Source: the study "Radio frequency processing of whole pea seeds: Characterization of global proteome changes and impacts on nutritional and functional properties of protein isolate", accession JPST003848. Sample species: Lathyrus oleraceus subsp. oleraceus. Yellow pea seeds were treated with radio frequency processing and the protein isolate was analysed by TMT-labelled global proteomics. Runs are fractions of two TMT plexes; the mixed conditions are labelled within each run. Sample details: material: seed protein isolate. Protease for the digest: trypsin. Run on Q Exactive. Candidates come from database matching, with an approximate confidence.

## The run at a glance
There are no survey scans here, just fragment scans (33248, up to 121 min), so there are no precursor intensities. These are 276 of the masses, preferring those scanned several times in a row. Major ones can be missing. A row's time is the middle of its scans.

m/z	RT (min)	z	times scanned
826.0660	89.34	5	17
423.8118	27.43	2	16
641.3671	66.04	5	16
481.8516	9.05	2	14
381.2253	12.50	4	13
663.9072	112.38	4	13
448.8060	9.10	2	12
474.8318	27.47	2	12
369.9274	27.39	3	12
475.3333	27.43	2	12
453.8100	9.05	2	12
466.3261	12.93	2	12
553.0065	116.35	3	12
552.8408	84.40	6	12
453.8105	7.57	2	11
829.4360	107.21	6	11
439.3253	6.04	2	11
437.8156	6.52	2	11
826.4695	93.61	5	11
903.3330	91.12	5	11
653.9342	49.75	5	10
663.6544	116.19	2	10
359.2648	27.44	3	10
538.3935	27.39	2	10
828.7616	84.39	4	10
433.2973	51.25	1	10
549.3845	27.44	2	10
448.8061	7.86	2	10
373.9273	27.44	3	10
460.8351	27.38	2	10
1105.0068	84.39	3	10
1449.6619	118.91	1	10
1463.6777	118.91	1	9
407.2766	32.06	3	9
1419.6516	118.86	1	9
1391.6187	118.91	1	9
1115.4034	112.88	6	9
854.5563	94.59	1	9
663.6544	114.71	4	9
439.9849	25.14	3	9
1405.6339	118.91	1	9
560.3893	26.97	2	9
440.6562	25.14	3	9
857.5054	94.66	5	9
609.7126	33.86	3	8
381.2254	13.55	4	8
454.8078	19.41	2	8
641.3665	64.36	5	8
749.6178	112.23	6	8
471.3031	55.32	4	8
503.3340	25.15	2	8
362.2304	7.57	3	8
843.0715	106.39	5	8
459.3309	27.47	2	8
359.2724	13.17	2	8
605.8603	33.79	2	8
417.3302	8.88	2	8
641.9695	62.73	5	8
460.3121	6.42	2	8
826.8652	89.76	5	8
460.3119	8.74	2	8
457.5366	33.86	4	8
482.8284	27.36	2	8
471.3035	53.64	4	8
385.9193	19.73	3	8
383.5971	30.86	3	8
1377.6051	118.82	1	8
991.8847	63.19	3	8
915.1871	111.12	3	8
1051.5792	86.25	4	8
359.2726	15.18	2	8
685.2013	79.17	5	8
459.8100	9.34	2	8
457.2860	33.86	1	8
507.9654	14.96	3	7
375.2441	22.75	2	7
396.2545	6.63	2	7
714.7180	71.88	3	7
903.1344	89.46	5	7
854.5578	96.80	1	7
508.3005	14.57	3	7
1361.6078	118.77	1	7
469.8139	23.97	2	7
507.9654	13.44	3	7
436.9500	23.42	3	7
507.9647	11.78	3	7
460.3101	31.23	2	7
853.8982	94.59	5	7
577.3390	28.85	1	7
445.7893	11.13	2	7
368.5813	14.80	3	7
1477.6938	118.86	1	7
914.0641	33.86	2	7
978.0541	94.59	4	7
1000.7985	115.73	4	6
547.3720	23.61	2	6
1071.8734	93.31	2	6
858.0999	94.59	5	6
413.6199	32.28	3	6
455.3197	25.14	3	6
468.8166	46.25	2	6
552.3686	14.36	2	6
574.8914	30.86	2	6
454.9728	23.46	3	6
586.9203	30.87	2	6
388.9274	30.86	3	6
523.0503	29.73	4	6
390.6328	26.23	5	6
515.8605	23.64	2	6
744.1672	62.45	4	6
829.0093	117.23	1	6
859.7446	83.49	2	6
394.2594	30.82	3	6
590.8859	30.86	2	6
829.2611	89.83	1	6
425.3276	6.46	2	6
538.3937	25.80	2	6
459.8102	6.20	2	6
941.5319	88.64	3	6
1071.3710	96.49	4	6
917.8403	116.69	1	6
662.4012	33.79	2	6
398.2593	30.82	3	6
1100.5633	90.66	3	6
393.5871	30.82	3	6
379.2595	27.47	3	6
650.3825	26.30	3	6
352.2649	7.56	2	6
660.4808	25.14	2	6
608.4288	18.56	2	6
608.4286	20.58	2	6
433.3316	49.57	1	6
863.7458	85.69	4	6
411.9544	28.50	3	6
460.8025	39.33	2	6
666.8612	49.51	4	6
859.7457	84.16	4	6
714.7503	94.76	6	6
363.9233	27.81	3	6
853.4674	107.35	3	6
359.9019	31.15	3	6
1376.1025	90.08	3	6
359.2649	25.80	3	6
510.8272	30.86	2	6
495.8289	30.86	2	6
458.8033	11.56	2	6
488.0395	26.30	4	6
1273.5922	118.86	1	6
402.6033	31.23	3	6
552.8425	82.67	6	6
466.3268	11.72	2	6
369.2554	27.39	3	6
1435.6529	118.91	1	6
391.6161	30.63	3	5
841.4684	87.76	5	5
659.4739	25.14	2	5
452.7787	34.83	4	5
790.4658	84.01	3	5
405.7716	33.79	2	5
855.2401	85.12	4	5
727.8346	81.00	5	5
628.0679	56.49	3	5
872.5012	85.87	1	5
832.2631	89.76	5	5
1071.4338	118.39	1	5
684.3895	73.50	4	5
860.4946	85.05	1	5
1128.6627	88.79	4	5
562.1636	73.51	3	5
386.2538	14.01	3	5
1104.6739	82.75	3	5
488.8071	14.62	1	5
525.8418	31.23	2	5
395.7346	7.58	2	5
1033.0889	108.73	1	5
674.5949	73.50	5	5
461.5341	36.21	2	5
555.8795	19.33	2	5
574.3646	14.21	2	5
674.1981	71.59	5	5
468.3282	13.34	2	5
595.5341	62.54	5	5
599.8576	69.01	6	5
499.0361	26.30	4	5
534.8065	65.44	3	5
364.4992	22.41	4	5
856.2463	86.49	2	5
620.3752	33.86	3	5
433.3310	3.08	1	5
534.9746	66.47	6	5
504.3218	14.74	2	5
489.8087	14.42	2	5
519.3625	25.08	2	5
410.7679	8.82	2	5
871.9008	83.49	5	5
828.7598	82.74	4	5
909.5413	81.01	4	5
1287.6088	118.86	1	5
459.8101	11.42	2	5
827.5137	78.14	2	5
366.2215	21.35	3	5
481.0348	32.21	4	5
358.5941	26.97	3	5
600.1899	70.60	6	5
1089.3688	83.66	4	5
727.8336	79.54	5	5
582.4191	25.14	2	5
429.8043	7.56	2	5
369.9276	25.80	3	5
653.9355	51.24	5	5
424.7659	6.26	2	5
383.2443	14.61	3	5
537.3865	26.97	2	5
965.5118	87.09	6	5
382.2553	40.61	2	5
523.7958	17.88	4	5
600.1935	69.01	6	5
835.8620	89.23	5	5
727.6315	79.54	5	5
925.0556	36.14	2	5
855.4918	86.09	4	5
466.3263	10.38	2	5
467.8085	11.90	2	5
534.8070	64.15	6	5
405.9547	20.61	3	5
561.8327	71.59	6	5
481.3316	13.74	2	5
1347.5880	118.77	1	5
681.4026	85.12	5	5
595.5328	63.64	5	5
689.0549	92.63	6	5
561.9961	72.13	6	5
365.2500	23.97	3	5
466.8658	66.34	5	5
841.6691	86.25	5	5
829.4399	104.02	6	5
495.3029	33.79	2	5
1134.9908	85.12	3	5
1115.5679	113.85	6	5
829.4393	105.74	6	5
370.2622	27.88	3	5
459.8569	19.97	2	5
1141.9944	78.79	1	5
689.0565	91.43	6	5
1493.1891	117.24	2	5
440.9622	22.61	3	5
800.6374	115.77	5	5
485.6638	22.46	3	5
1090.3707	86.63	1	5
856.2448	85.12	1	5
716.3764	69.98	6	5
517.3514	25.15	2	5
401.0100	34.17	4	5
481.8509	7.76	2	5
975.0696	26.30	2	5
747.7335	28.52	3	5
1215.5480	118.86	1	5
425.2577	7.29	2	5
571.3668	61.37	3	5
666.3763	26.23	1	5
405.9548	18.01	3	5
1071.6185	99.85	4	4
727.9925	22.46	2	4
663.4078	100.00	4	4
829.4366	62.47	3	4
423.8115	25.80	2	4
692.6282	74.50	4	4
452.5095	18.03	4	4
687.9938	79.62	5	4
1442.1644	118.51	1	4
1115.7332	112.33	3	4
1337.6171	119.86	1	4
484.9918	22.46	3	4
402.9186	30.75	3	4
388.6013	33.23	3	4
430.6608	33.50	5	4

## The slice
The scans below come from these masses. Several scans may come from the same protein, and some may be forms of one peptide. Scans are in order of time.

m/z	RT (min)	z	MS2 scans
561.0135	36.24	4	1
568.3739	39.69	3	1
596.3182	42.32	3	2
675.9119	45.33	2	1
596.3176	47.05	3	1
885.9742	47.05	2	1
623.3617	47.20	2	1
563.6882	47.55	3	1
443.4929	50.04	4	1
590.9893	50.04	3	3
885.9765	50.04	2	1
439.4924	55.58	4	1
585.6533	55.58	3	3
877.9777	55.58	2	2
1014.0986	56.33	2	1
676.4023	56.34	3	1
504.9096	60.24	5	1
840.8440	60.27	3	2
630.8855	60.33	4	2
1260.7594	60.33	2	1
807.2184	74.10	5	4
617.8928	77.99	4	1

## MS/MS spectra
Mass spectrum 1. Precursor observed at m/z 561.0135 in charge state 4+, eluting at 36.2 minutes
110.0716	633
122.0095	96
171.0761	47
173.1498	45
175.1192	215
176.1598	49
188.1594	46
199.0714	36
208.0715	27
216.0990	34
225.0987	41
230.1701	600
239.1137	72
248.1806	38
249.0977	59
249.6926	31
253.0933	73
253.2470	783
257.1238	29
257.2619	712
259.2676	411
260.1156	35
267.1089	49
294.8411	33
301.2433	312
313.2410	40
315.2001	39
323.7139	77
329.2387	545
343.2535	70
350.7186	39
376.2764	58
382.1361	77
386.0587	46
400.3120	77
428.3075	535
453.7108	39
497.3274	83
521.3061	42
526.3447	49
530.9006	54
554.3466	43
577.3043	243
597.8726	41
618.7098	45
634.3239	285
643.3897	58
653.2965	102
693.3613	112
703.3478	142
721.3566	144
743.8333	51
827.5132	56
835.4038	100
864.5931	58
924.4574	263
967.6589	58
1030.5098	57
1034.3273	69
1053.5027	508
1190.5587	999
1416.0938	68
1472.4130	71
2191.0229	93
Ion assignments: y1 = 175.12; y3++ = 323.71; y5 = 924.46; y6 = 1053.50; y7 = 1190.56; y8++ = 653.30; b1 = 329.24; b2 = 428.31; b3 = 577.30; b4 = 634.32; b5 = 721.36; b6 = 835.40; y3-NH3++ = 315.20; b5-H2O = 703.35; a1 = 301.24; a2 = 400.31; a5 = 693.36; NT internal = 216.10; DH-CO internal = 225.10; HE-CO internal = 239.11; HE-H2O internal = 249.10; DH internal = 253.09; HE internal = 267.11; DHE internal = 382.14; imm(H) = 110.07; cleaved tag = 230.17
Candidate: [+229.1629]-VVC[+45.9877]GSNTDHEC[+45.9877]ENK[+229.1629]R
Confidence: 90%
Could also be: nothing close

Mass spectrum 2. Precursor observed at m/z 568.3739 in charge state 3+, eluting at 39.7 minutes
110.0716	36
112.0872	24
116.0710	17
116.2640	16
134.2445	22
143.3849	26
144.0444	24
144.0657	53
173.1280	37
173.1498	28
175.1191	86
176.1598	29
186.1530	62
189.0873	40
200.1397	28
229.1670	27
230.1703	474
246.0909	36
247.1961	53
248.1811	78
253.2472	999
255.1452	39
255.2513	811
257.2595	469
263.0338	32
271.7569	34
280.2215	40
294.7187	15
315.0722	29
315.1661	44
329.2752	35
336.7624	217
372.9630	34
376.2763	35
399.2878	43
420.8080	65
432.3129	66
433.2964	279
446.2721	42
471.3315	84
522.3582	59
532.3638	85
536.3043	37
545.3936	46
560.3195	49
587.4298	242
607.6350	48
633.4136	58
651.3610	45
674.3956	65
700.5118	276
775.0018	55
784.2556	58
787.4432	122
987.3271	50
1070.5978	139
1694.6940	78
Ion assignments: y1 = 376.28; y2 = 433.30; y3 = 532.36; y4 = 633.41; b1 = 587.43; b2 = 700.51; b3++ = 399.29; cleaved tag = 230.17
Candidate: [TMT6plex]-K[TMT6plex]LPATTTVGK[TMT6plex]
Confidence: 95%
Could also be: nothing close

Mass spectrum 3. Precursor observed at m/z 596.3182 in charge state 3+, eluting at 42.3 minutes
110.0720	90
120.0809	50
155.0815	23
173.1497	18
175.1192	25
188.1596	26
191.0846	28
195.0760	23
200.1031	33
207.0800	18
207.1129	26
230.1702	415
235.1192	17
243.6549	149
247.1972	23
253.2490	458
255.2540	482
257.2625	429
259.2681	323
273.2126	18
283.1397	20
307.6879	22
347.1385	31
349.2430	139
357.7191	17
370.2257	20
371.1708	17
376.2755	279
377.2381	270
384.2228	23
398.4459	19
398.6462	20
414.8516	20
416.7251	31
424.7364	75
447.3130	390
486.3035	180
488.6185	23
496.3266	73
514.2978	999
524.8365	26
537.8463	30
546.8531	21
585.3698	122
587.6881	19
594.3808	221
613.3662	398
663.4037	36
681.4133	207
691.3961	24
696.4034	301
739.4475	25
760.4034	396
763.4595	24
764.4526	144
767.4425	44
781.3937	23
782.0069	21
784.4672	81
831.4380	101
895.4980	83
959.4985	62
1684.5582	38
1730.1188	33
Ion assignments: y1 = 376.28; y2 = 447.31; y3 = 594.38; y4 = 681.41; b1 = 377.24; b2 = 514.30; b3 = 613.37; b4 = 760.40; b5 = 831.44; b6 = 959.50; y4-H2O = 663.40; y5-CH4SO = 764.45; b4-CH4SO = 696.40; b5-CH4SO = 767.44; b6-CH4SO = 895.50; a1 = 349.24; a2 = 486.30; a3 = 585.37; AQ internal = 200.10; M[Oxidation]AQ internal = 347.14; imm(H) = 110.07; imm(F) = 120.08; cleaved tag = 230.17
Candidate: [TMT6plex]-FHVM[Oxidation]AQM[Oxidation]SFAK[TMT6plex]
Confidence: 99%
Could also be: nothing close

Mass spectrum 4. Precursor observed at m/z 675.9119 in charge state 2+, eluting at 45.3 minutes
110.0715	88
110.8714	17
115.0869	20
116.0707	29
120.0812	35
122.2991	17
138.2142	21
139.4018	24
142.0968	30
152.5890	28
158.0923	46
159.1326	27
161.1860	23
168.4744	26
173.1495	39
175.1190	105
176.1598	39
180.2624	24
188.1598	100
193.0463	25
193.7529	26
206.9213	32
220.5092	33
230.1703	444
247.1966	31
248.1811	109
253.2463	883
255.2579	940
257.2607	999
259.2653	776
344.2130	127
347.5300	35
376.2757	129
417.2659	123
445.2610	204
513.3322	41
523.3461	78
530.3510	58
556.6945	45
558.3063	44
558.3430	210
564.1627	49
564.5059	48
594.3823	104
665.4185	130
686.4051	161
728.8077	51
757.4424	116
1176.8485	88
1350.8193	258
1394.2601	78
Ion assignments: y1 = 376.28; y2 = 523.35; y3 = 594.38; y4 = 665.42; b1 = 344.21; b2 = 445.26; b3 = 558.34; b4 = 686.41; b5 = 757.44; a2 = 417.27; a3 = 530.35; prec = 1350.82; imm(F) = 120.08; cleaved tag = 230.17
Candidate: [TMT6plex]-NTIQAAFK[TMT6plex]
Confidence: 99%
Could also be: nothing close

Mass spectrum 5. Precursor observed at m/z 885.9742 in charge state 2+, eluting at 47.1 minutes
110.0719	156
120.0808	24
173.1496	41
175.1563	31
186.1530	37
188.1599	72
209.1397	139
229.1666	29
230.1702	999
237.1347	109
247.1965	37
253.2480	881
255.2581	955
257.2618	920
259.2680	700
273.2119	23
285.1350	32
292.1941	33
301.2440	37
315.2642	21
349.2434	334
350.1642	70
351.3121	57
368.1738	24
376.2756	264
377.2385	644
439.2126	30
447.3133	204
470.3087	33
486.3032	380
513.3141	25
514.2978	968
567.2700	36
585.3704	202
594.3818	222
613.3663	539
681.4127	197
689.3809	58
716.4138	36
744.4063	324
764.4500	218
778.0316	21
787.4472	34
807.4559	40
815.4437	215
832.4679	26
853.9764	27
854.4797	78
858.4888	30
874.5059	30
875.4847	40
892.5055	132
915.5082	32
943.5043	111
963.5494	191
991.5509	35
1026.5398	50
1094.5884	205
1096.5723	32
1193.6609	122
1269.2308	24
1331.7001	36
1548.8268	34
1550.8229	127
Relative to scan 3, the neutral mass is about 16.00 Da lighter. Recurring here: that scan's b1, b2, b3, y1, y2, y3 and y4. Moved by the same mass: that scan's b4 to 744.41, b5 to 815.44, b6 to 943.50.
Ion assignments: y1 = 376.28; y2 = 447.31; y3 = 594.38; y4 = 681.41; b1 = 377.24; b2 = 514.30; b3 = 613.37; b4 = 744.41; b5 = 815.44; b6 = 943.50; y5-CH4SO = 764.45; y6-CH4SO = 892.51; y7-CH4SO = 963.55; y8-CH4SO = 1094.59; y9-CH4SO = 1193.66; b7-CH4SO = 1026.54; a1 = 349.24; a2 = 486.30; a3 = 585.37; a4 = 716.41; a5 = 787.45; a6 = 915.51; prec-CH4SO++ = 853.98; HV-CO internal = 209.14; HV internal = 237.13; HVM internal = 368.17; HVMA internal = 439.21; imm(H) = 110.07; imm(F) = 120.08; cleaved tag = 230.17
Candidate: [TMT6plex]-FHVMAQM[Oxidation]SFAK[TMT6plex]
Confidence: 99%
Could also be: nothing close

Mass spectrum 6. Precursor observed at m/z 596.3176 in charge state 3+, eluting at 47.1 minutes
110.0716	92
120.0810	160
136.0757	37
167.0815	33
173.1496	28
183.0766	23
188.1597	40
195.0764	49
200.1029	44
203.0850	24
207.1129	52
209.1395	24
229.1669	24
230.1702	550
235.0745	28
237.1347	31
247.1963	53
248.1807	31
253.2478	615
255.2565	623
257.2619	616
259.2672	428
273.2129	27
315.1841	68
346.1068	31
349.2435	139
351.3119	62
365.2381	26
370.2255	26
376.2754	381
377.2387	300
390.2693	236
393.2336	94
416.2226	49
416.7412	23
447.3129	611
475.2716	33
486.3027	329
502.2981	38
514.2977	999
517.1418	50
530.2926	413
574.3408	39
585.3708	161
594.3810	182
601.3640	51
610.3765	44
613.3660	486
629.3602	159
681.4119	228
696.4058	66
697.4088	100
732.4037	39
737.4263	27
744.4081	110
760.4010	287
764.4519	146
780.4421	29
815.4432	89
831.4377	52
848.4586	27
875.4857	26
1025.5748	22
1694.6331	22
Same precursor as scan 3, but 5 min later. Recurring here: scan 3's b2, b3, b4, b5, y1, y2, y3 and y4.
Ion assignments: y1 = 376.28; y2 = 447.31; y3 = 594.38; y4 = 681.41; b1 = 377.24; b2 = 514.30; b3 = 613.37; b4 = 760.40; b5 = 831.44; b5++ = 416.22; y5-CH4SO = 764.45; b4-CH4SO = 696.41; a1 = 349.24; a2 = 486.30; a3 = 585.37; a4 = 732.40; AQ internal = 200.10; HV-CO internal = 209.14; M[Oxidation]S internal = 235.07; HV internal = 237.13; imm(H) = 110.07; imm(F) = 120.08; cleaved tag = 230.17
Candidate: [TMT6plex]-FHVM[Oxidation]AQM[Oxidation]SFAK[TMT6plex]
Confidence: 98%
Could also be: nothing close

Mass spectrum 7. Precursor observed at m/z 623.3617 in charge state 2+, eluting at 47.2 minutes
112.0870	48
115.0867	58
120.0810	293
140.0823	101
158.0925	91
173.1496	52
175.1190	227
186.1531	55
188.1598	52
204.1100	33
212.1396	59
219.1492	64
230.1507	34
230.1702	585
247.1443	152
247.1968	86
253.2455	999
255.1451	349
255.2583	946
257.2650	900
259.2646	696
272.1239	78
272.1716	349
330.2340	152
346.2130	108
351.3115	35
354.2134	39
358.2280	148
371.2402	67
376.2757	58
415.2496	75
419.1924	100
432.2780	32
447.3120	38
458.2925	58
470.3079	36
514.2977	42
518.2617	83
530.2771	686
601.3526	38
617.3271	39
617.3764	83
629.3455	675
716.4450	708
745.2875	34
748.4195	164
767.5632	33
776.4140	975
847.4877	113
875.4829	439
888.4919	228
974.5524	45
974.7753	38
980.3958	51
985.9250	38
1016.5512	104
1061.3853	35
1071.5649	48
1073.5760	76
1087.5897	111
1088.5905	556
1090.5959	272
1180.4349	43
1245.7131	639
Ion assignments: y1 = 175.12; y2 = 272.17; y3 = 371.24; y4 = 470.31; y5 = 617.38; y6 = 716.45; y8 = 888.49; b1 = 358.23; b2 = 415.25; b3 = 530.28; b4 = 629.35; b5 = 776.41; b6 = 875.48; b7 = 974.55; y1-NH3 = 158.09; y2-NH3 = 255.15; y3-NH3 = 354.21; a1 = 330.23; a4 = 601.35; a5 = 748.42; a6 = 847.49; prec = 1245.71; VF-CO internal = 219.15; VF internal = 247.14; GDV internal = 272.12; VFV internal = 346.21; GDVF internal = 419.19; imm(R-NH3) = 112.09; imm(F) = 120.08; cleaved tag = 230.17
Candidate: [TMT6plex]-QGDVFVVPR
Confidence: 99%
Could also be: nothing close

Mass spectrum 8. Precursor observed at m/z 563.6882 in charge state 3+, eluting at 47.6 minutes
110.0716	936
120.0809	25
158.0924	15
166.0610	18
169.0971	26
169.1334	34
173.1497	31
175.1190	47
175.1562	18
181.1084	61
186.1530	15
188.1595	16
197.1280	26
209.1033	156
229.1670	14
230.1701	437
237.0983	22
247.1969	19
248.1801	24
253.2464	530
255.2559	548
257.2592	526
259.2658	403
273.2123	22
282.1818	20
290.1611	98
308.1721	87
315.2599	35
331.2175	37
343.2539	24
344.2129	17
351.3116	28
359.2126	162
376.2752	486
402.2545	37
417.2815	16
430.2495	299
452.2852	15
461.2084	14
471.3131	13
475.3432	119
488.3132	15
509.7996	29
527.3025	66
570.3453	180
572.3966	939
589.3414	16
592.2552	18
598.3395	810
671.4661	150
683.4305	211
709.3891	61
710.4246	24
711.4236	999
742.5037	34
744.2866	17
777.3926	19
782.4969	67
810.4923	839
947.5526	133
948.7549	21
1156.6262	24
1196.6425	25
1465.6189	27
Ion assignments: y1 = 376.28; y2 = 475.34; y3 = 572.40; y4 = 671.47; y5 = 742.50; b1 = 359.21; b2 = 430.25; b3 = 527.30; b4 = 598.34; b5 = 711.42; b6 = 810.49; b7 = 947.55; b8++ = 509.80; a1 = 331.22; a2 = 402.25; a4 = 570.35; a5 = 683.43; a6 = 782.50; AP internal = 169.10; VP-CO internal = 169.13; HA-CO internal = 181.11; VP internal = 197.13; HA internal = 209.10; PAI internal = 282.18; VHA internal = 308.17; PAIVHA internal = 589.34; imm(H) = 110.07; cleaved tag = 230.17
Candidate: [TMT6plex]-EAPAIVHAVPVK[TMT6plex]
Confidence: 99%
Could also be: nothing close

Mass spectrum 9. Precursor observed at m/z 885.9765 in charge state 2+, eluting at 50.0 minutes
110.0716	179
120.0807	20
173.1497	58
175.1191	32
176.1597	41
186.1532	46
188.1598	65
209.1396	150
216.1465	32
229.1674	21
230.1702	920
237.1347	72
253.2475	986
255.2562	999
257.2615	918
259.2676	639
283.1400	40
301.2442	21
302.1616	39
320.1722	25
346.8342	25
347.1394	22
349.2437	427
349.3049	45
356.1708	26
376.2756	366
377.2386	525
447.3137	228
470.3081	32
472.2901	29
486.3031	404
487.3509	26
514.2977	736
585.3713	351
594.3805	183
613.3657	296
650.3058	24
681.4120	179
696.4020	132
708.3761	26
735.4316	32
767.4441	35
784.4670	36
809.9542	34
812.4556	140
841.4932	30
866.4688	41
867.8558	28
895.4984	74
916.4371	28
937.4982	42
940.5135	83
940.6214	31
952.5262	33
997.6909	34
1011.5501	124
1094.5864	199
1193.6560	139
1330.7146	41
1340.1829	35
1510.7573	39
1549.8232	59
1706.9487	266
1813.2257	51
The same precursor as scan 5, but 3 min later. A modification may sit on another residue here, which would move the fragments between the two sites. The peaks in common include scan 5's b1, b2, b3, y1, y2, y3 and y4.
Ion assignments: y1 = 376.28; y2 = 447.31; y3 = 594.38; y4 = 681.41; y5 = 812.46; y6 = 940.51; y7 = 1011.55; b1 = 377.24; b2 = 514.30; b3 = 613.37; y8-CH4SO = 1094.59; y9-CH4SO = 1193.66; y10-CH4SO = 1330.71; b4-CH4SO = 696.40; b5-CH4SO = 767.44; b6-CH4SO = 895.50; a1 = 349.24; a2 = 486.30; a3 = 585.37; M[Oxidation]AQ internal = 347.14; imm(H) = 110.07; imm(F) = 120.08; cleaved tag = 230.17
Candidate: [TMT6plex]-FHVM[Oxidation]AQMSFAK[TMT6plex]
Confidence: 99%
Could also be: nothing close

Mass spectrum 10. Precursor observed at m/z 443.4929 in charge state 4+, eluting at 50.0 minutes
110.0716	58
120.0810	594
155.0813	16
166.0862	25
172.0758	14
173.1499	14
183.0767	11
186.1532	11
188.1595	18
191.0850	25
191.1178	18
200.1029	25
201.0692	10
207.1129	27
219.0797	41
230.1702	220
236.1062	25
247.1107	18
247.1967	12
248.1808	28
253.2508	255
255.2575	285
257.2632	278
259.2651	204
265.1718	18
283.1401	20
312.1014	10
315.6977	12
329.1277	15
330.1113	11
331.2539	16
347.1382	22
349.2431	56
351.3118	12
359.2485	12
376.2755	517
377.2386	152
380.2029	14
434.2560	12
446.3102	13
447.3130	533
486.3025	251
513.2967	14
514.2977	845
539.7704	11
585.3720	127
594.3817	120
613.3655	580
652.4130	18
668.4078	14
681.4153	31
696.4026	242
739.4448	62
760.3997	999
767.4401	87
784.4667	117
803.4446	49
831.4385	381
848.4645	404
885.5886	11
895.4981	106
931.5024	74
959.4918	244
The same neutral mass as scan 9, in a different charge state and at about the same time. Recurring here: that scan's b1, b2, b3, y1, y2, y3 and y4.
Ion assignments: y1 = 376.28; y2 = 447.31; y3 = 594.38; y4 = 681.42; b1 = 377.24; b2 = 514.30; b3 = 613.37; b4 = 760.40; b5 = 831.44; b6 = 959.49; y1-NH3 = 359.25; b4-CH4SO = 696.40; b5-CH4SO = 767.44; b6-CH4SO = 895.50; a1 = 349.24; a2 = 486.30; a3 = 585.37; a5 = 803.44; a6 = 931.50; M[Oxidation]A-CO internal = 191.09; AQ internal = 200.10; M[Oxidation]A internal = 219.08; VM[Oxidation] internal = 247.11; M[Oxidation]AQ internal = 347.14; imm(H) = 110.07; imm(F) = 120.08; cleaved tag = 230.17
Candidate: [TMT6plex]-FHVM[Oxidation]AQMSFAK[TMT6plex]
Confidence: 99%
Could also be: nothing close

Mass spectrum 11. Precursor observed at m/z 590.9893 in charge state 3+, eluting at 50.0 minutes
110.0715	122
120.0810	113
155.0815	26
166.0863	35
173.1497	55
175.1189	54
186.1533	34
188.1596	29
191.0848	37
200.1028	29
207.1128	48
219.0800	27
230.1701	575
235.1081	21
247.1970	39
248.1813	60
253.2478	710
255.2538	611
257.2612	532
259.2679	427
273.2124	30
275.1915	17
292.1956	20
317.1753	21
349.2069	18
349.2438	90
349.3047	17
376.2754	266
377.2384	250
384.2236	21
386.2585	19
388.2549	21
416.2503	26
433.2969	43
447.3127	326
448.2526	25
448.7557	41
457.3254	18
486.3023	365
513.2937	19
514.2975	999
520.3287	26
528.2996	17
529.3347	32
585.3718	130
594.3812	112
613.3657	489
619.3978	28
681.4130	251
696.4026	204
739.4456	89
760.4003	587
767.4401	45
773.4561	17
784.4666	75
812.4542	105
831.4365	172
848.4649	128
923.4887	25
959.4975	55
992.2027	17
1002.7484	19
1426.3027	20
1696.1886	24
Same neutral mass as scan 10, at another charge and at about the same time. Recurring here: scan 10's b3, b4, b5, b6, y1, y2, y3 and y4.
Ion assignments: y1 = 376.28; y2 = 447.31; y3 = 594.38; y4 = 681.41; y5 = 812.45; b1 = 377.24; b2 = 514.30; b3 = 613.37; b4 = 760.40; b5 = 831.44; b6 = 959.50; y6-NH3 = 923.49; b4-CH4SO = 696.40; b5-CH4SO = 767.44; a1 = 349.24; a2 = 486.30; a3 = 585.37; M[Oxidation]A-CO internal = 191.08; AQ internal = 200.10; SF-CO internal = 207.11; M[Oxidation]A internal = 219.08; SF internal = 235.11; imm(H) = 110.07; imm(F) = 120.08; cleaved tag = 230.17
Candidate: [TMT6plex]-FHVM[Oxidation]AQMSFAK[TMT6plex]
Confidence: 99%
Could also be: nothing close

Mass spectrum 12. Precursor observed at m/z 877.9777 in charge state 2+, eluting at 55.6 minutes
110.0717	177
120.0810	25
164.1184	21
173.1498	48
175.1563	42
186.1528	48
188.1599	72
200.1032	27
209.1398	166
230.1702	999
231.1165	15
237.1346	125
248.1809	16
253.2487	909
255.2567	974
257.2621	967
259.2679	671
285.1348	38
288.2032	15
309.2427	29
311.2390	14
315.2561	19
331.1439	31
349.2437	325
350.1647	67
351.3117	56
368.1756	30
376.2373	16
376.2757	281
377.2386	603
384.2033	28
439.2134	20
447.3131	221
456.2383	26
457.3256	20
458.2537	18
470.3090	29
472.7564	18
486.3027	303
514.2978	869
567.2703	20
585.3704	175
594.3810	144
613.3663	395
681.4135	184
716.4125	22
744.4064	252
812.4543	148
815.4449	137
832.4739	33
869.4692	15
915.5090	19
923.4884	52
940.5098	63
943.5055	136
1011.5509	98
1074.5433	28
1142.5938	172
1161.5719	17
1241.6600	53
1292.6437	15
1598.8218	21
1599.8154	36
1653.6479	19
Compared with scan 5, the neutral mass is about 15.99 Da lighter. The peaks in common include that scan's b3, b4, b5, b6, y1, y2, y3 and y4.
Ion assignments: y1 = 376.28; y2 = 447.31; y3 = 594.38; y4 = 681.41; y5 = 812.45; y6 = 940.51; y7 = 1011.55; y8 = 1142.59; y9 = 1241.66; b1 = 377.24; b2 = 514.30; b3 = 613.37; b4 = 744.41; b5 = 815.44; b6 = 943.51; b7 = 1074.54; b8 = 1161.57; y6-NH3 = 923.49; a1 = 349.24; a2 = 486.30; a3 = 585.37; a4 = 716.41; a6 = 915.51; prec-NH3++ = 869.47; AQ internal = 200.10; HV-CO internal = 209.14; VM internal = 231.12; HV internal = 237.13; MAQ internal = 331.14; HVM internal = 368.18; HVMA internal = 439.21; imm(H) = 110.07; imm(F) = 120.08; cleaved tag = 230.17
Candidate: [TMT6plex]-FHVMAQMSFAK[TMT6plex]
Confidence: 99%
Could also be: nothing close

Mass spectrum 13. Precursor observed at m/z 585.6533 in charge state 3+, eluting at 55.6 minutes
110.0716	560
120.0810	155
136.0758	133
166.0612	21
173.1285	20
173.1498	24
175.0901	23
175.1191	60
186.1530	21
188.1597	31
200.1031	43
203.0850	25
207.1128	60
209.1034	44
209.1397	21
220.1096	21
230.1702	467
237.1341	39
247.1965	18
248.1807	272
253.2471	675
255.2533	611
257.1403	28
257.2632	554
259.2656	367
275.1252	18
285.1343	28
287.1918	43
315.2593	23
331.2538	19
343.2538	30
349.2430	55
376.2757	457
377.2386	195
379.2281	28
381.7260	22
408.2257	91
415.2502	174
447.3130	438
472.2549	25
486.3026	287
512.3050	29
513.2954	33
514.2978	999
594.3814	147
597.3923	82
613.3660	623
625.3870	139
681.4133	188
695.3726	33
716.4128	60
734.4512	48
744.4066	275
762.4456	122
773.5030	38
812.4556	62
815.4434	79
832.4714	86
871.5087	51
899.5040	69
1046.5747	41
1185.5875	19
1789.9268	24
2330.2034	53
The same neutral mass as scan 12, in a different charge state and at about the same time. Recurring here: scan 12's b3, b4, b5, y1, y2, y3, y4 and y5.
Ion assignments: y1 = 376.28; y2 = 447.31; y3 = 594.38; y4 = 681.41; y5 = 812.46; b1 = 377.24; b2 = 514.30; b3 = 613.37; b4 = 744.41; b5 = 815.44; b5++ = 408.23; b6++ = 472.25; a1 = 349.24; a2 = 486.30; a4 = 716.41; MA-CO internal = 175.09; AQ internal = 200.10; MA internal = 203.09; HV-CO internal = 209.14; HV internal = 237.13; imm(H) = 110.07; imm(F) = 120.08; cleaved tag = 230.17
Candidate: [TMT6plex]-FHVMAQMSFAK[TMT6plex]
Confidence: 99%
Could also be: nothing close

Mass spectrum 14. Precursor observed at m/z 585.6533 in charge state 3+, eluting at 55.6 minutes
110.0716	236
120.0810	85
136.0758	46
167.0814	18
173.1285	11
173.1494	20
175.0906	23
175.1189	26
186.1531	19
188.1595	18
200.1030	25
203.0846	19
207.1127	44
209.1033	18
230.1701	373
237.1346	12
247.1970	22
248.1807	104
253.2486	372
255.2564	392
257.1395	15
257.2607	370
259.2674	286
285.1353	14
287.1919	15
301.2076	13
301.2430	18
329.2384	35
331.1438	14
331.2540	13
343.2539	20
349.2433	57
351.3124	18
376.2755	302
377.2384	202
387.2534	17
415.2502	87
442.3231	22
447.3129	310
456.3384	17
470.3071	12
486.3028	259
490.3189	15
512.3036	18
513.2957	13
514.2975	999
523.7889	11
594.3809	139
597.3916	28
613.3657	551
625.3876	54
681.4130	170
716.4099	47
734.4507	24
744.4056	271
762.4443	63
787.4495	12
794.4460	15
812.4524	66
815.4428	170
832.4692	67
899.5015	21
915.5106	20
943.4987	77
Same precursor as scan 13 and at about the same time. Shared peaks include that scan's b3, b4, b5, y1, y2, y3, y4 and y5.
Ion assignments: y1 = 376.28; y2 = 447.31; y3 = 594.38; y4 = 681.41; y5 = 812.45; b1 = 377.24; b2 = 514.30; b3 = 613.37; b4 = 744.41; b5 = 815.44; b6 = 943.50; y5-H2O = 794.45; a1 = 349.24; a2 = 486.30; a4 = 716.41; a5 = 787.45; a6 = 915.51; MA-CO internal = 175.09; AQ internal = 200.10; MA internal = 203.08; HV internal = 237.13; MAQ internal = 331.14; imm(H) = 110.07; imm(F) = 120.08; cleaved tag = 230.17
Candidate: [TMT6plex]-FHVMAQMSFAK[TMT6plex]
Confidence: 99%
Could also be: nothing close

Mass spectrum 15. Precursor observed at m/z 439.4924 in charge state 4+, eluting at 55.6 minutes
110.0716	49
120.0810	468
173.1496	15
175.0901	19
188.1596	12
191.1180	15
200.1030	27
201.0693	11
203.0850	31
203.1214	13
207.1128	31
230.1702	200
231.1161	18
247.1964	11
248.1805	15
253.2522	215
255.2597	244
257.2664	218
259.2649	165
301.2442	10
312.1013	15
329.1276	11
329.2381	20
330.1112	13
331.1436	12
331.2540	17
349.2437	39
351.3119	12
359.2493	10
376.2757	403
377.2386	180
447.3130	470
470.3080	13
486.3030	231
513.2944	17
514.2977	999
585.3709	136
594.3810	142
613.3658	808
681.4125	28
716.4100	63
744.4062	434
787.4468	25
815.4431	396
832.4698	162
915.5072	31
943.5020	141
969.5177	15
The same neutral mass as scan 12, in a different charge state and at about the same time. Shared peaks include scan 12's b3, b4, b5, b6, y1, y2, y3 and y4.
Ion assignments: y1 = 376.28; y2 = 447.31; y3 = 594.38; y4 = 681.41; b1 = 377.24; b2 = 514.30; b3 = 613.37; b4 = 744.41; b5 = 815.44; b6 = 943.50; y1-NH3 = 359.25; a1 = 349.24; a2 = 486.30; a3 = 585.37; a4 = 716.41; a5 = 787.45; a6 = 915.51; MA-CO internal = 175.09; AQ internal = 200.10; MA internal = 203.09; VM-CO internal = 203.12; VM internal = 231.12; MAQ internal = 331.14; imm(H) = 110.07; imm(F) = 120.08; cleaved tag = 230.17
Candidate: [TMT6plex]-FHVMAQMSFAK[TMT6plex]
Confidence: 99%
Could also be: nothing close

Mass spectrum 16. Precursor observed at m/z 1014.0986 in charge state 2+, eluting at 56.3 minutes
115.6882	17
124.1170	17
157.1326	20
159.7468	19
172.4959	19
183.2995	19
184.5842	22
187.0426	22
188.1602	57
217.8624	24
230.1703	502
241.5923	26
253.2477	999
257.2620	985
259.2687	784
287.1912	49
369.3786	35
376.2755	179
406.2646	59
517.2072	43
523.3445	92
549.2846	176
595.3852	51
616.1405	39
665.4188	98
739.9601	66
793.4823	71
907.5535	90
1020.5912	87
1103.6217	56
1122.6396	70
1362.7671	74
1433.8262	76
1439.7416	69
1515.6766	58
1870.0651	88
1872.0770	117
Against scan 4, this peptide measures about 676.37 Da heavier. Shared peaks include that scan's y1, y2 and y4. Shifted by that mass: scan 4's b1 to 1020.59 (b5 here), b4 to 1362.77 (b8 here), b5 to 1433.83 (b9 here).
Ion assignments: y1 = 376.28; y2 = 523.34; y4 = 665.42; y5 = 793.48; y9++ = 739.96; b1 = 287.19; b3 = 549.28; b5 = 1020.59; b8 = 1362.77; b9 = 1433.83; b6-H2O = 1103.62; a2 = 406.26; cleaved tag = 230.17
Candidate: [TMT6plex]-GFDK[TMT6plex]NTIQAAFK[TMT6plex]
Confidence: 99%
Could also be: nothing close

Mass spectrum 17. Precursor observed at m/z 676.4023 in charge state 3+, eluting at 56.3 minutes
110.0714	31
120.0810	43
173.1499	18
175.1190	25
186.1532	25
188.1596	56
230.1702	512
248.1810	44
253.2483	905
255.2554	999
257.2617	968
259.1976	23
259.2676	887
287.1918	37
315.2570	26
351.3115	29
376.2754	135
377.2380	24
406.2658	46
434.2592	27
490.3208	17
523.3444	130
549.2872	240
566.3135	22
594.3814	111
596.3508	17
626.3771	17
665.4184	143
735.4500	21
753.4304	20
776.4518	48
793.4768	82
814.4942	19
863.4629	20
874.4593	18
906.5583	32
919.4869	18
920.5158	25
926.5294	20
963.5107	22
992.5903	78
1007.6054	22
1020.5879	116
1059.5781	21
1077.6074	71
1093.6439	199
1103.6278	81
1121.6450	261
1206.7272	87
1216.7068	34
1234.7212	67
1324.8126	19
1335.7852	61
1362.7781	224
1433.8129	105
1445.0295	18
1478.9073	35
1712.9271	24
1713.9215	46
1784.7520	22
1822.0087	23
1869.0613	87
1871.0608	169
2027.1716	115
Same neutral mass as scan 16, in a different charge state and at about the same time. The peaks in common include that scan's b3, b5, b8, b9, y1, y2, y4 and y5.
Ion assignments: y1 = 376.28; y2 = 523.34; y3 = 594.38; y4 = 665.42; y5 = 793.48; y7 = 1007.61; y9 = 1478.91; b1 = 287.19; b2 = 434.26; b3 = 549.29; b5 = 1020.59; b6 = 1121.65; b7 = 1234.72; b8 = 1362.78; b9 = 1433.81; y5-NH3 = 776.45; b6-H2O = 1103.63; b7-H2O = 1216.71; a1 = 259.20; a2 = 406.27; a5 = 992.59; a6 = 1093.64; a7 = 1206.73; imm(F) = 120.08; cleaved tag = 230.17
Candidate: [TMT6plex]-GFDK[TMT6plex]NTIQAAFK[TMT6plex]
Confidence: 98%
Could also be: nothing close

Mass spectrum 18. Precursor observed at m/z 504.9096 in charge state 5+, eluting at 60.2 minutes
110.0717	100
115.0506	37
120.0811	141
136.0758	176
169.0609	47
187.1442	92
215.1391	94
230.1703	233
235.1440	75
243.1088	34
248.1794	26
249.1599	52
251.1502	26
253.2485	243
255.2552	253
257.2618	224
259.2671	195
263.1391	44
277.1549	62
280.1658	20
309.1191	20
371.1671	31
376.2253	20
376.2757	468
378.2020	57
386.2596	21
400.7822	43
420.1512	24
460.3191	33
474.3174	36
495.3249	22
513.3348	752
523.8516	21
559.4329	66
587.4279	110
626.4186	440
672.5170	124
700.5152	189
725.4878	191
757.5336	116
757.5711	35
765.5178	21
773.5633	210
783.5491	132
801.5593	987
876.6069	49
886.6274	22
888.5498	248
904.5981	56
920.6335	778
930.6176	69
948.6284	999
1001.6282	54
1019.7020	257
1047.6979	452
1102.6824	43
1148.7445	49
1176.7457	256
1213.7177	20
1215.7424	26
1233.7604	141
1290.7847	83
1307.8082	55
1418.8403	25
Ion assignments: y1 = 376.28; y2 = 513.33; y3 = 626.42; y4 = 725.49; y5 = 888.55; y6 = 1001.63; y7 = 1102.68; b1 = 587.43; b2 = 700.52; b3 = 801.56; b4 = 948.63; b5 = 1047.70; b6 = 1176.75; b7 = 1233.76; b8 = 1290.78; b9 = 1418.84; y2-H2O = 495.32; y8-NH3 = 1213.72; b3-H2O = 783.55; b4-H2O = 930.62; b7-H2O = 1215.74; a1 = 559.43; a2 = 672.52; a3 = 773.56; a4 = 920.63; a5 = 1019.70; a6 = 1148.74; GG internal = 115.05; LT-CO internal = 187.14; LT internal = 215.14; YV-CO internal = 235.14; GGQ internal = 243.11; LY-CO internal = 249.16; LH internal = 251.15; YV internal = 263.14; LY internal = 277.15; LYV internal = 376.23; TLY internal = 378.20; imm(H) = 110.07; imm(F) = 120.08; imm(Y) = 136.08; cleaved tag = 230.17
Candidate: [TMT6plex]-K[TMT6plex]LTFVEGGQTLYVLHK[TMT6plex]
Confidence: 99%
Could also be: nothing close

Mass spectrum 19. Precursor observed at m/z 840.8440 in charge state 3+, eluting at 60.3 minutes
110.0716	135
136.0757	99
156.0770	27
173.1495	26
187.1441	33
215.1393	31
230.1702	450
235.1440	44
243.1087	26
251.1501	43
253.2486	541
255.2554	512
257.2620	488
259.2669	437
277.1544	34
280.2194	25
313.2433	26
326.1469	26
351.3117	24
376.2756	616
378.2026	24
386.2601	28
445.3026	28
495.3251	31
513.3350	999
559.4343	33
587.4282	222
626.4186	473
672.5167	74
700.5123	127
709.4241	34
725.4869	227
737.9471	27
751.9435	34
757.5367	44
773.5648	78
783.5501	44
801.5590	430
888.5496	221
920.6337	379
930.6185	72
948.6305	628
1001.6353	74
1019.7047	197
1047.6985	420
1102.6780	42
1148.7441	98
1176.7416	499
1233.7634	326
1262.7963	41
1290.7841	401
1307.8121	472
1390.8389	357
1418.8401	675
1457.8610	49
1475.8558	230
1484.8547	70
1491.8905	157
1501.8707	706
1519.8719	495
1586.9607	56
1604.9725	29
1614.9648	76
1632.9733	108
The same neutral mass as scan 18, in a different charge state and at about the same time. Recurring here: that scan's b9, y1, y2, y3, y4, y5, y6 and y7.
Ion assignments: y1 = 376.28; y2 = 513.34; y3 = 626.42; y4 = 725.49; y5 = 888.55; y6 = 1001.64; y7 = 1102.68; b1 = 587.43; b2 = 700.51; b3 = 801.56; b4 = 948.63; b5 = 1047.70; b6 = 1176.74; b7 = 1233.76; b8 = 1290.78; b9 = 1418.84; b11 = 1632.97; y2-H2O = 495.33; b3-H2O = 783.55; b4-H2O = 930.62; b10-H2O = 1501.87; b11-H2O = 1614.96; a1 = 559.43; a2 = 672.52; a3 = 773.56; a4 = 920.63; a5 = 1019.70; a6 = 1148.74; a9 = 1390.84; a11 = 1604.97; LT-CO internal = 187.14; LT internal = 215.14; GGQ internal = 243.11; LH internal = 251.15; LY internal = 277.15; TLY internal = 378.20; imm(H) = 110.07; imm(Y) = 136.08; cleaved tag = 230.17
Candidate: [TMT6plex]-K[TMT6plex]LTFVEGGQTLYVLHK[TMT6plex]
Confidence: 99%
Could also be: nothing close

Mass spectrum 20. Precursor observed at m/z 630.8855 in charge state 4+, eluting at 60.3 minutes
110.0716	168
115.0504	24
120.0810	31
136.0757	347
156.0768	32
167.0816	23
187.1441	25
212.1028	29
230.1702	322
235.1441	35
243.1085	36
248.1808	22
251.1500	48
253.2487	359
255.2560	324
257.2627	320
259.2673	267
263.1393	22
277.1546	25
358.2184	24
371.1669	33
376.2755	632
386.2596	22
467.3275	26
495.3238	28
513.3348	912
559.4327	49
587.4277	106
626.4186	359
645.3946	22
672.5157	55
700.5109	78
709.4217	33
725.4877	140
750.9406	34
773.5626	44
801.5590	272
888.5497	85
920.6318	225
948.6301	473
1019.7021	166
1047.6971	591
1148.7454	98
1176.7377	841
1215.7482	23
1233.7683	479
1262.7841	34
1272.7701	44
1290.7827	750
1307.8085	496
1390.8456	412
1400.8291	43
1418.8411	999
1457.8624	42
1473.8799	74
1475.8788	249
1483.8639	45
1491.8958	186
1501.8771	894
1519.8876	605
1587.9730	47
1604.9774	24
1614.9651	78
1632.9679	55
Same neutral mass as scan 18, at another charge and at about the same time. Recurring here: that scan's b7, b8, b9, y1, y2, y3, y4 and y5.
Ion assignments: y1 = 376.28; y2 = 513.33; y3 = 626.42; y4 = 725.49; y5 = 888.55; b1 = 587.43; b2 = 700.51; b3 = 801.56; b4 = 948.63; b5 = 1047.70; b6 = 1176.74; b7 = 1233.77; b8 = 1290.78; b9 = 1418.84; b10 = 1519.89; b11 = 1632.97; y2-H2O = 495.32; b7-H2O = 1215.75; b8-H2O = 1272.77; b9-H2O = 1400.83; b10-H2O = 1501.88; b11-H2O = 1614.97; a1 = 559.43; a2 = 672.52; a3 = 773.56; a4 = 920.63; a5 = 1019.70; a6 = 1148.75; a8 = 1262.78; a9 = 1390.85; a10 = 1491.90; a11 = 1604.98; GG internal = 115.05; YV-CO internal = 235.14; GGQ internal = 243.11; LH internal = 251.15; YV internal = 263.14; LY internal = 277.15; imm(H) = 110.07; imm(F) = 120.08; imm(Y) = 136.08; cleaved tag = 230.17
Candidate: [TMT6plex]-K[TMT6plex]LTFVEGGQTLYVLHK[TMT6plex]
Confidence: 99%
Could also be: nothing close

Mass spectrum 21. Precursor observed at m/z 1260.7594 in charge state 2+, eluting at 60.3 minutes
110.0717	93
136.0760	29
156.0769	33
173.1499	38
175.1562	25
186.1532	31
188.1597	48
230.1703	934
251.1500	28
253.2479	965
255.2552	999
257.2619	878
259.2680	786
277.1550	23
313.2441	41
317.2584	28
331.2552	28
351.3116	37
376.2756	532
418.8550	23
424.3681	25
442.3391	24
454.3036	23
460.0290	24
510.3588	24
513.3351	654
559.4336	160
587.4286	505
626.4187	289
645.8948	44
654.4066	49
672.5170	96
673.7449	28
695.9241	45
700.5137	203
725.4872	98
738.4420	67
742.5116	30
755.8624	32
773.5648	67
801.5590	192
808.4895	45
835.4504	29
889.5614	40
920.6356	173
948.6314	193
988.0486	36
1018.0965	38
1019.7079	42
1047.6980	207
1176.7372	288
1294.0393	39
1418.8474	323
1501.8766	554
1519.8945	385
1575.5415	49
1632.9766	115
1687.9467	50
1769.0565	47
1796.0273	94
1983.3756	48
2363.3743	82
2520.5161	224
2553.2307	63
Same neutral mass as scan 19, at another charge and at about the same time. Shared peaks include scan 19's b5, b6, b9, b11, y1, y2, y3 and y4.
Ion assignments: y1 = 376.28; y2 = 513.34; y3 = 626.42; y4 = 725.49; b1 = 587.43; b2 = 700.51; b3 = 801.56; b4 = 948.63; b5 = 1047.70; b6 = 1176.74; b8++ = 645.89; b9 = 1418.85; b10 = 1519.89; b11 = 1632.98; b12 = 1796.03; b10-H2O = 1501.88; a1 = 559.43; a2 = 672.52; a3 = 773.56; a4 = 920.64; a5 = 1019.71; prec = 2520.52; LH internal = 251.15; LY internal = 277.16; imm(H) = 110.07; imm(Y) = 136.08; cleaved tag = 230.17
Candidate: [TMT6plex]-K[TMT6plex]LTFVEGGQTLYVLHK[TMT6plex]
Confidence: 99%
Could also be: nothing close

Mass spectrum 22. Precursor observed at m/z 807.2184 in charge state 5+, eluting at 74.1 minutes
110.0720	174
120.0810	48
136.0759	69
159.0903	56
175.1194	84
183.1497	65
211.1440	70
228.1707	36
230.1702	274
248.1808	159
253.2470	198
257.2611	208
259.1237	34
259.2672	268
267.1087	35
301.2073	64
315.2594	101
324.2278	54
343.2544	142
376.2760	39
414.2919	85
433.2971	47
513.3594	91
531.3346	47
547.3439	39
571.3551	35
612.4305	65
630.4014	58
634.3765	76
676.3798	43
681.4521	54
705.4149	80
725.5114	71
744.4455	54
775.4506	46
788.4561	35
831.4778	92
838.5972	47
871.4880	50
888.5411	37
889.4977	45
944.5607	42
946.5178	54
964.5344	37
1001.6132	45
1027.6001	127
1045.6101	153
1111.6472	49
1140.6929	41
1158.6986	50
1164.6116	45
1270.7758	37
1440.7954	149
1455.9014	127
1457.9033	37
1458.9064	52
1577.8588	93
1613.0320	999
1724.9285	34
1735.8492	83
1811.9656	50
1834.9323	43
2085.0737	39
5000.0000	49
Ion assignments: -
Candidate: no peptide assigned
Part of the spectrum fits: [TMT6plex]-AIVVLLVNEGK[TMT6plex]/2 at m/z 807.03, with y1 = 376.28; b2 = 414.29; y2 = 433.30; b3 = 513.36; b4 = 612.43; y4 = 676.38; b5 = 725.51; y5 = 775.45; b6 = 838.60; y6 = 888.54; y7 = 1001.61

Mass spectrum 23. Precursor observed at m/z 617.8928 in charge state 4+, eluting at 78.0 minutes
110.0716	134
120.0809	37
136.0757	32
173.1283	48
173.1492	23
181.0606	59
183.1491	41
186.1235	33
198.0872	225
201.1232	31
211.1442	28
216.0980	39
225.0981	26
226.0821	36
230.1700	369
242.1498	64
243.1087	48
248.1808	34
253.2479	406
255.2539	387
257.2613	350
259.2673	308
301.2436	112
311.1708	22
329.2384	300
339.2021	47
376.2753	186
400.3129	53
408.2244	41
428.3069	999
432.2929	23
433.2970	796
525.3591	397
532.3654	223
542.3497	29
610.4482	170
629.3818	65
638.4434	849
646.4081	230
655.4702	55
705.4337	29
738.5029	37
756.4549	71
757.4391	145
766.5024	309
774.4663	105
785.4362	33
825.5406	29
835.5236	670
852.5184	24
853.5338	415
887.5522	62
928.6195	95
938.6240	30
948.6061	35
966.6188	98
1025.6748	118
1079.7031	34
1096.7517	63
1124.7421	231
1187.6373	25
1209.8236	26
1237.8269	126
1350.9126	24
Ion assignments: y1 = 376.28; y4 = 705.43; b4 = 928.62; b5 = 1025.67; b6 = 1124.74; b7 = 1237.83; b8 = 1350.91; a6 = 1096.75; imm(H) = 110.07; imm(Y) = 136.08; cleaved tag = 230.17
Candidate: [TMT6plex]-LK[TMT6plex]VEPVLLHYLSEIK[TMT6plex]
Confidence: 90%
Could also be: nothing close

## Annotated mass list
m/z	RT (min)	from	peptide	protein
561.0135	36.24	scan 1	[+229.1629]-VVC[+45.9877]GSNTDHEC[+45.9877]ENK[+229.1629]R	Cupin type-1 domain-containing protein (A0A9D5BCZ9)
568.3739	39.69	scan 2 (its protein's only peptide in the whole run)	[TMT6plex]-K[TMT6plex]LPATTTVGK[TMT6plex]	CAP-Gly domain-containing protein (A0A9D5BNN0) (rests on one peptide)
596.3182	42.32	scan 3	[TMT6plex]-FHVM[Oxidation]AQM[Oxidation]SFAK[TMT6plex]	Cupin type-1 domain-containing protein (A0A9D5BCZ9)
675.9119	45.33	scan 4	[TMT6plex]-NTIQAAFK[TMT6plex]	Cupin type-1 domain-containing protein (A0A9D5BCZ9)
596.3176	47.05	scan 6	[TMT6plex]-FHVM[Oxidation]AQM[Oxidation]SFAK[TMT6plex]	Cupin type-1 domain-containing protein (A0A9D5BCZ9)
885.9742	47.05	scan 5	[TMT6plex]-FHVMAQM[Oxidation]SFAK[TMT6plex]	Cupin type-1 domain-containing protein (A0A9D5BCZ9)
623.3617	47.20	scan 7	[TMT6plex]-QGDVFVVPR	Cupin type-1 domain-containing protein (A0A9D5BCZ9)
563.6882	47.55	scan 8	[TMT6plex]-EAPAIVHAVPVK[TMT6plex]	Cupin type-1 domain-containing protein (A0A9D5BCZ9)
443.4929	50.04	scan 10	[TMT6plex]-FHVM[Oxidation]AQMSFAK[TMT6plex]	Cupin type-1 domain-containing protein (A0A9D5BCZ9)
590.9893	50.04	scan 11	[TMT6plex]-FHVM[Oxidation]AQMSFAK[TMT6plex]	Cupin type-1 domain-containing protein (A0A9D5BCZ9)
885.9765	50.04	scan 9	[TMT6plex]-FHVM[Oxidation]AQMSFAK[TMT6plex]	Cupin type-1 domain-containing protein (A0A9D5BCZ9)
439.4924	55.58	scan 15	[TMT6plex]-FHVMAQMSFAK[TMT6plex]	Cupin type-1 domain-containing protein (A0A9D5BCZ9)
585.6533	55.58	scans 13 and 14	[TMT6plex]-FHVMAQMSFAK[TMT6plex]	Cupin type-1 domain-containing protein (A0A9D5BCZ9)
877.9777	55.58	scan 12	[TMT6plex]-FHVMAQMSFAK[TMT6plex]	Cupin type-1 domain-containing protein (A0A9D5BCZ9)
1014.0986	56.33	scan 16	[TMT6plex]-GFDK[TMT6plex]NTIQAAFK[TMT6plex]	Cupin type-1 domain-containing protein (A0A9D5BCZ9)
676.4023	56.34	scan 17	[TMT6plex]-GFDK[TMT6plex]NTIQAAFK[TMT6plex]	Cupin type-1 domain-containing protein (A0A9D5BCZ9)
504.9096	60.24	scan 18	[TMT6plex]-K[TMT6plex]LTFVEGGQTLYVLHK[TMT6plex]	ABA-responsive protein ABR18 (Q06930)
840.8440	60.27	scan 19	[TMT6plex]-K[TMT6plex]LTFVEGGQTLYVLHK[TMT6plex]	ABA-responsive protein ABR18 (Q06930)
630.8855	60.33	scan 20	[TMT6plex]-K[TMT6plex]LTFVEGGQTLYVLHK[TMT6plex]	ABA-responsive protein ABR18 (Q06930)
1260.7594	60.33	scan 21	[TMT6plex]-K[TMT6plex]LTFVEGGQTLYVLHK[TMT6plex]	ABA-responsive protein ABR18 (Q06930)
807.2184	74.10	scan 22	unknown	-
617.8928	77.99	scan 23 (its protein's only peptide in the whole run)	[TMT6plex]-LK[TMT6plex]VEPVLLHYLSEIK[TMT6plex]	Uncharacterized protein (A0A9D4VXT3) (rests on one peptide)

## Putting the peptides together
- Scans 1, 3, 4, 5, 6, 7, 8, 9, 10, 11, 12, 13, 14, 15, 16 and 17: 6 peptides of Cupin type-1 domain-containing protein (KIW84_024656, A0A9D5BCZ9). These scans cover residues 180-191, 205-216, 313-327 and 332-351 of its 822 residues.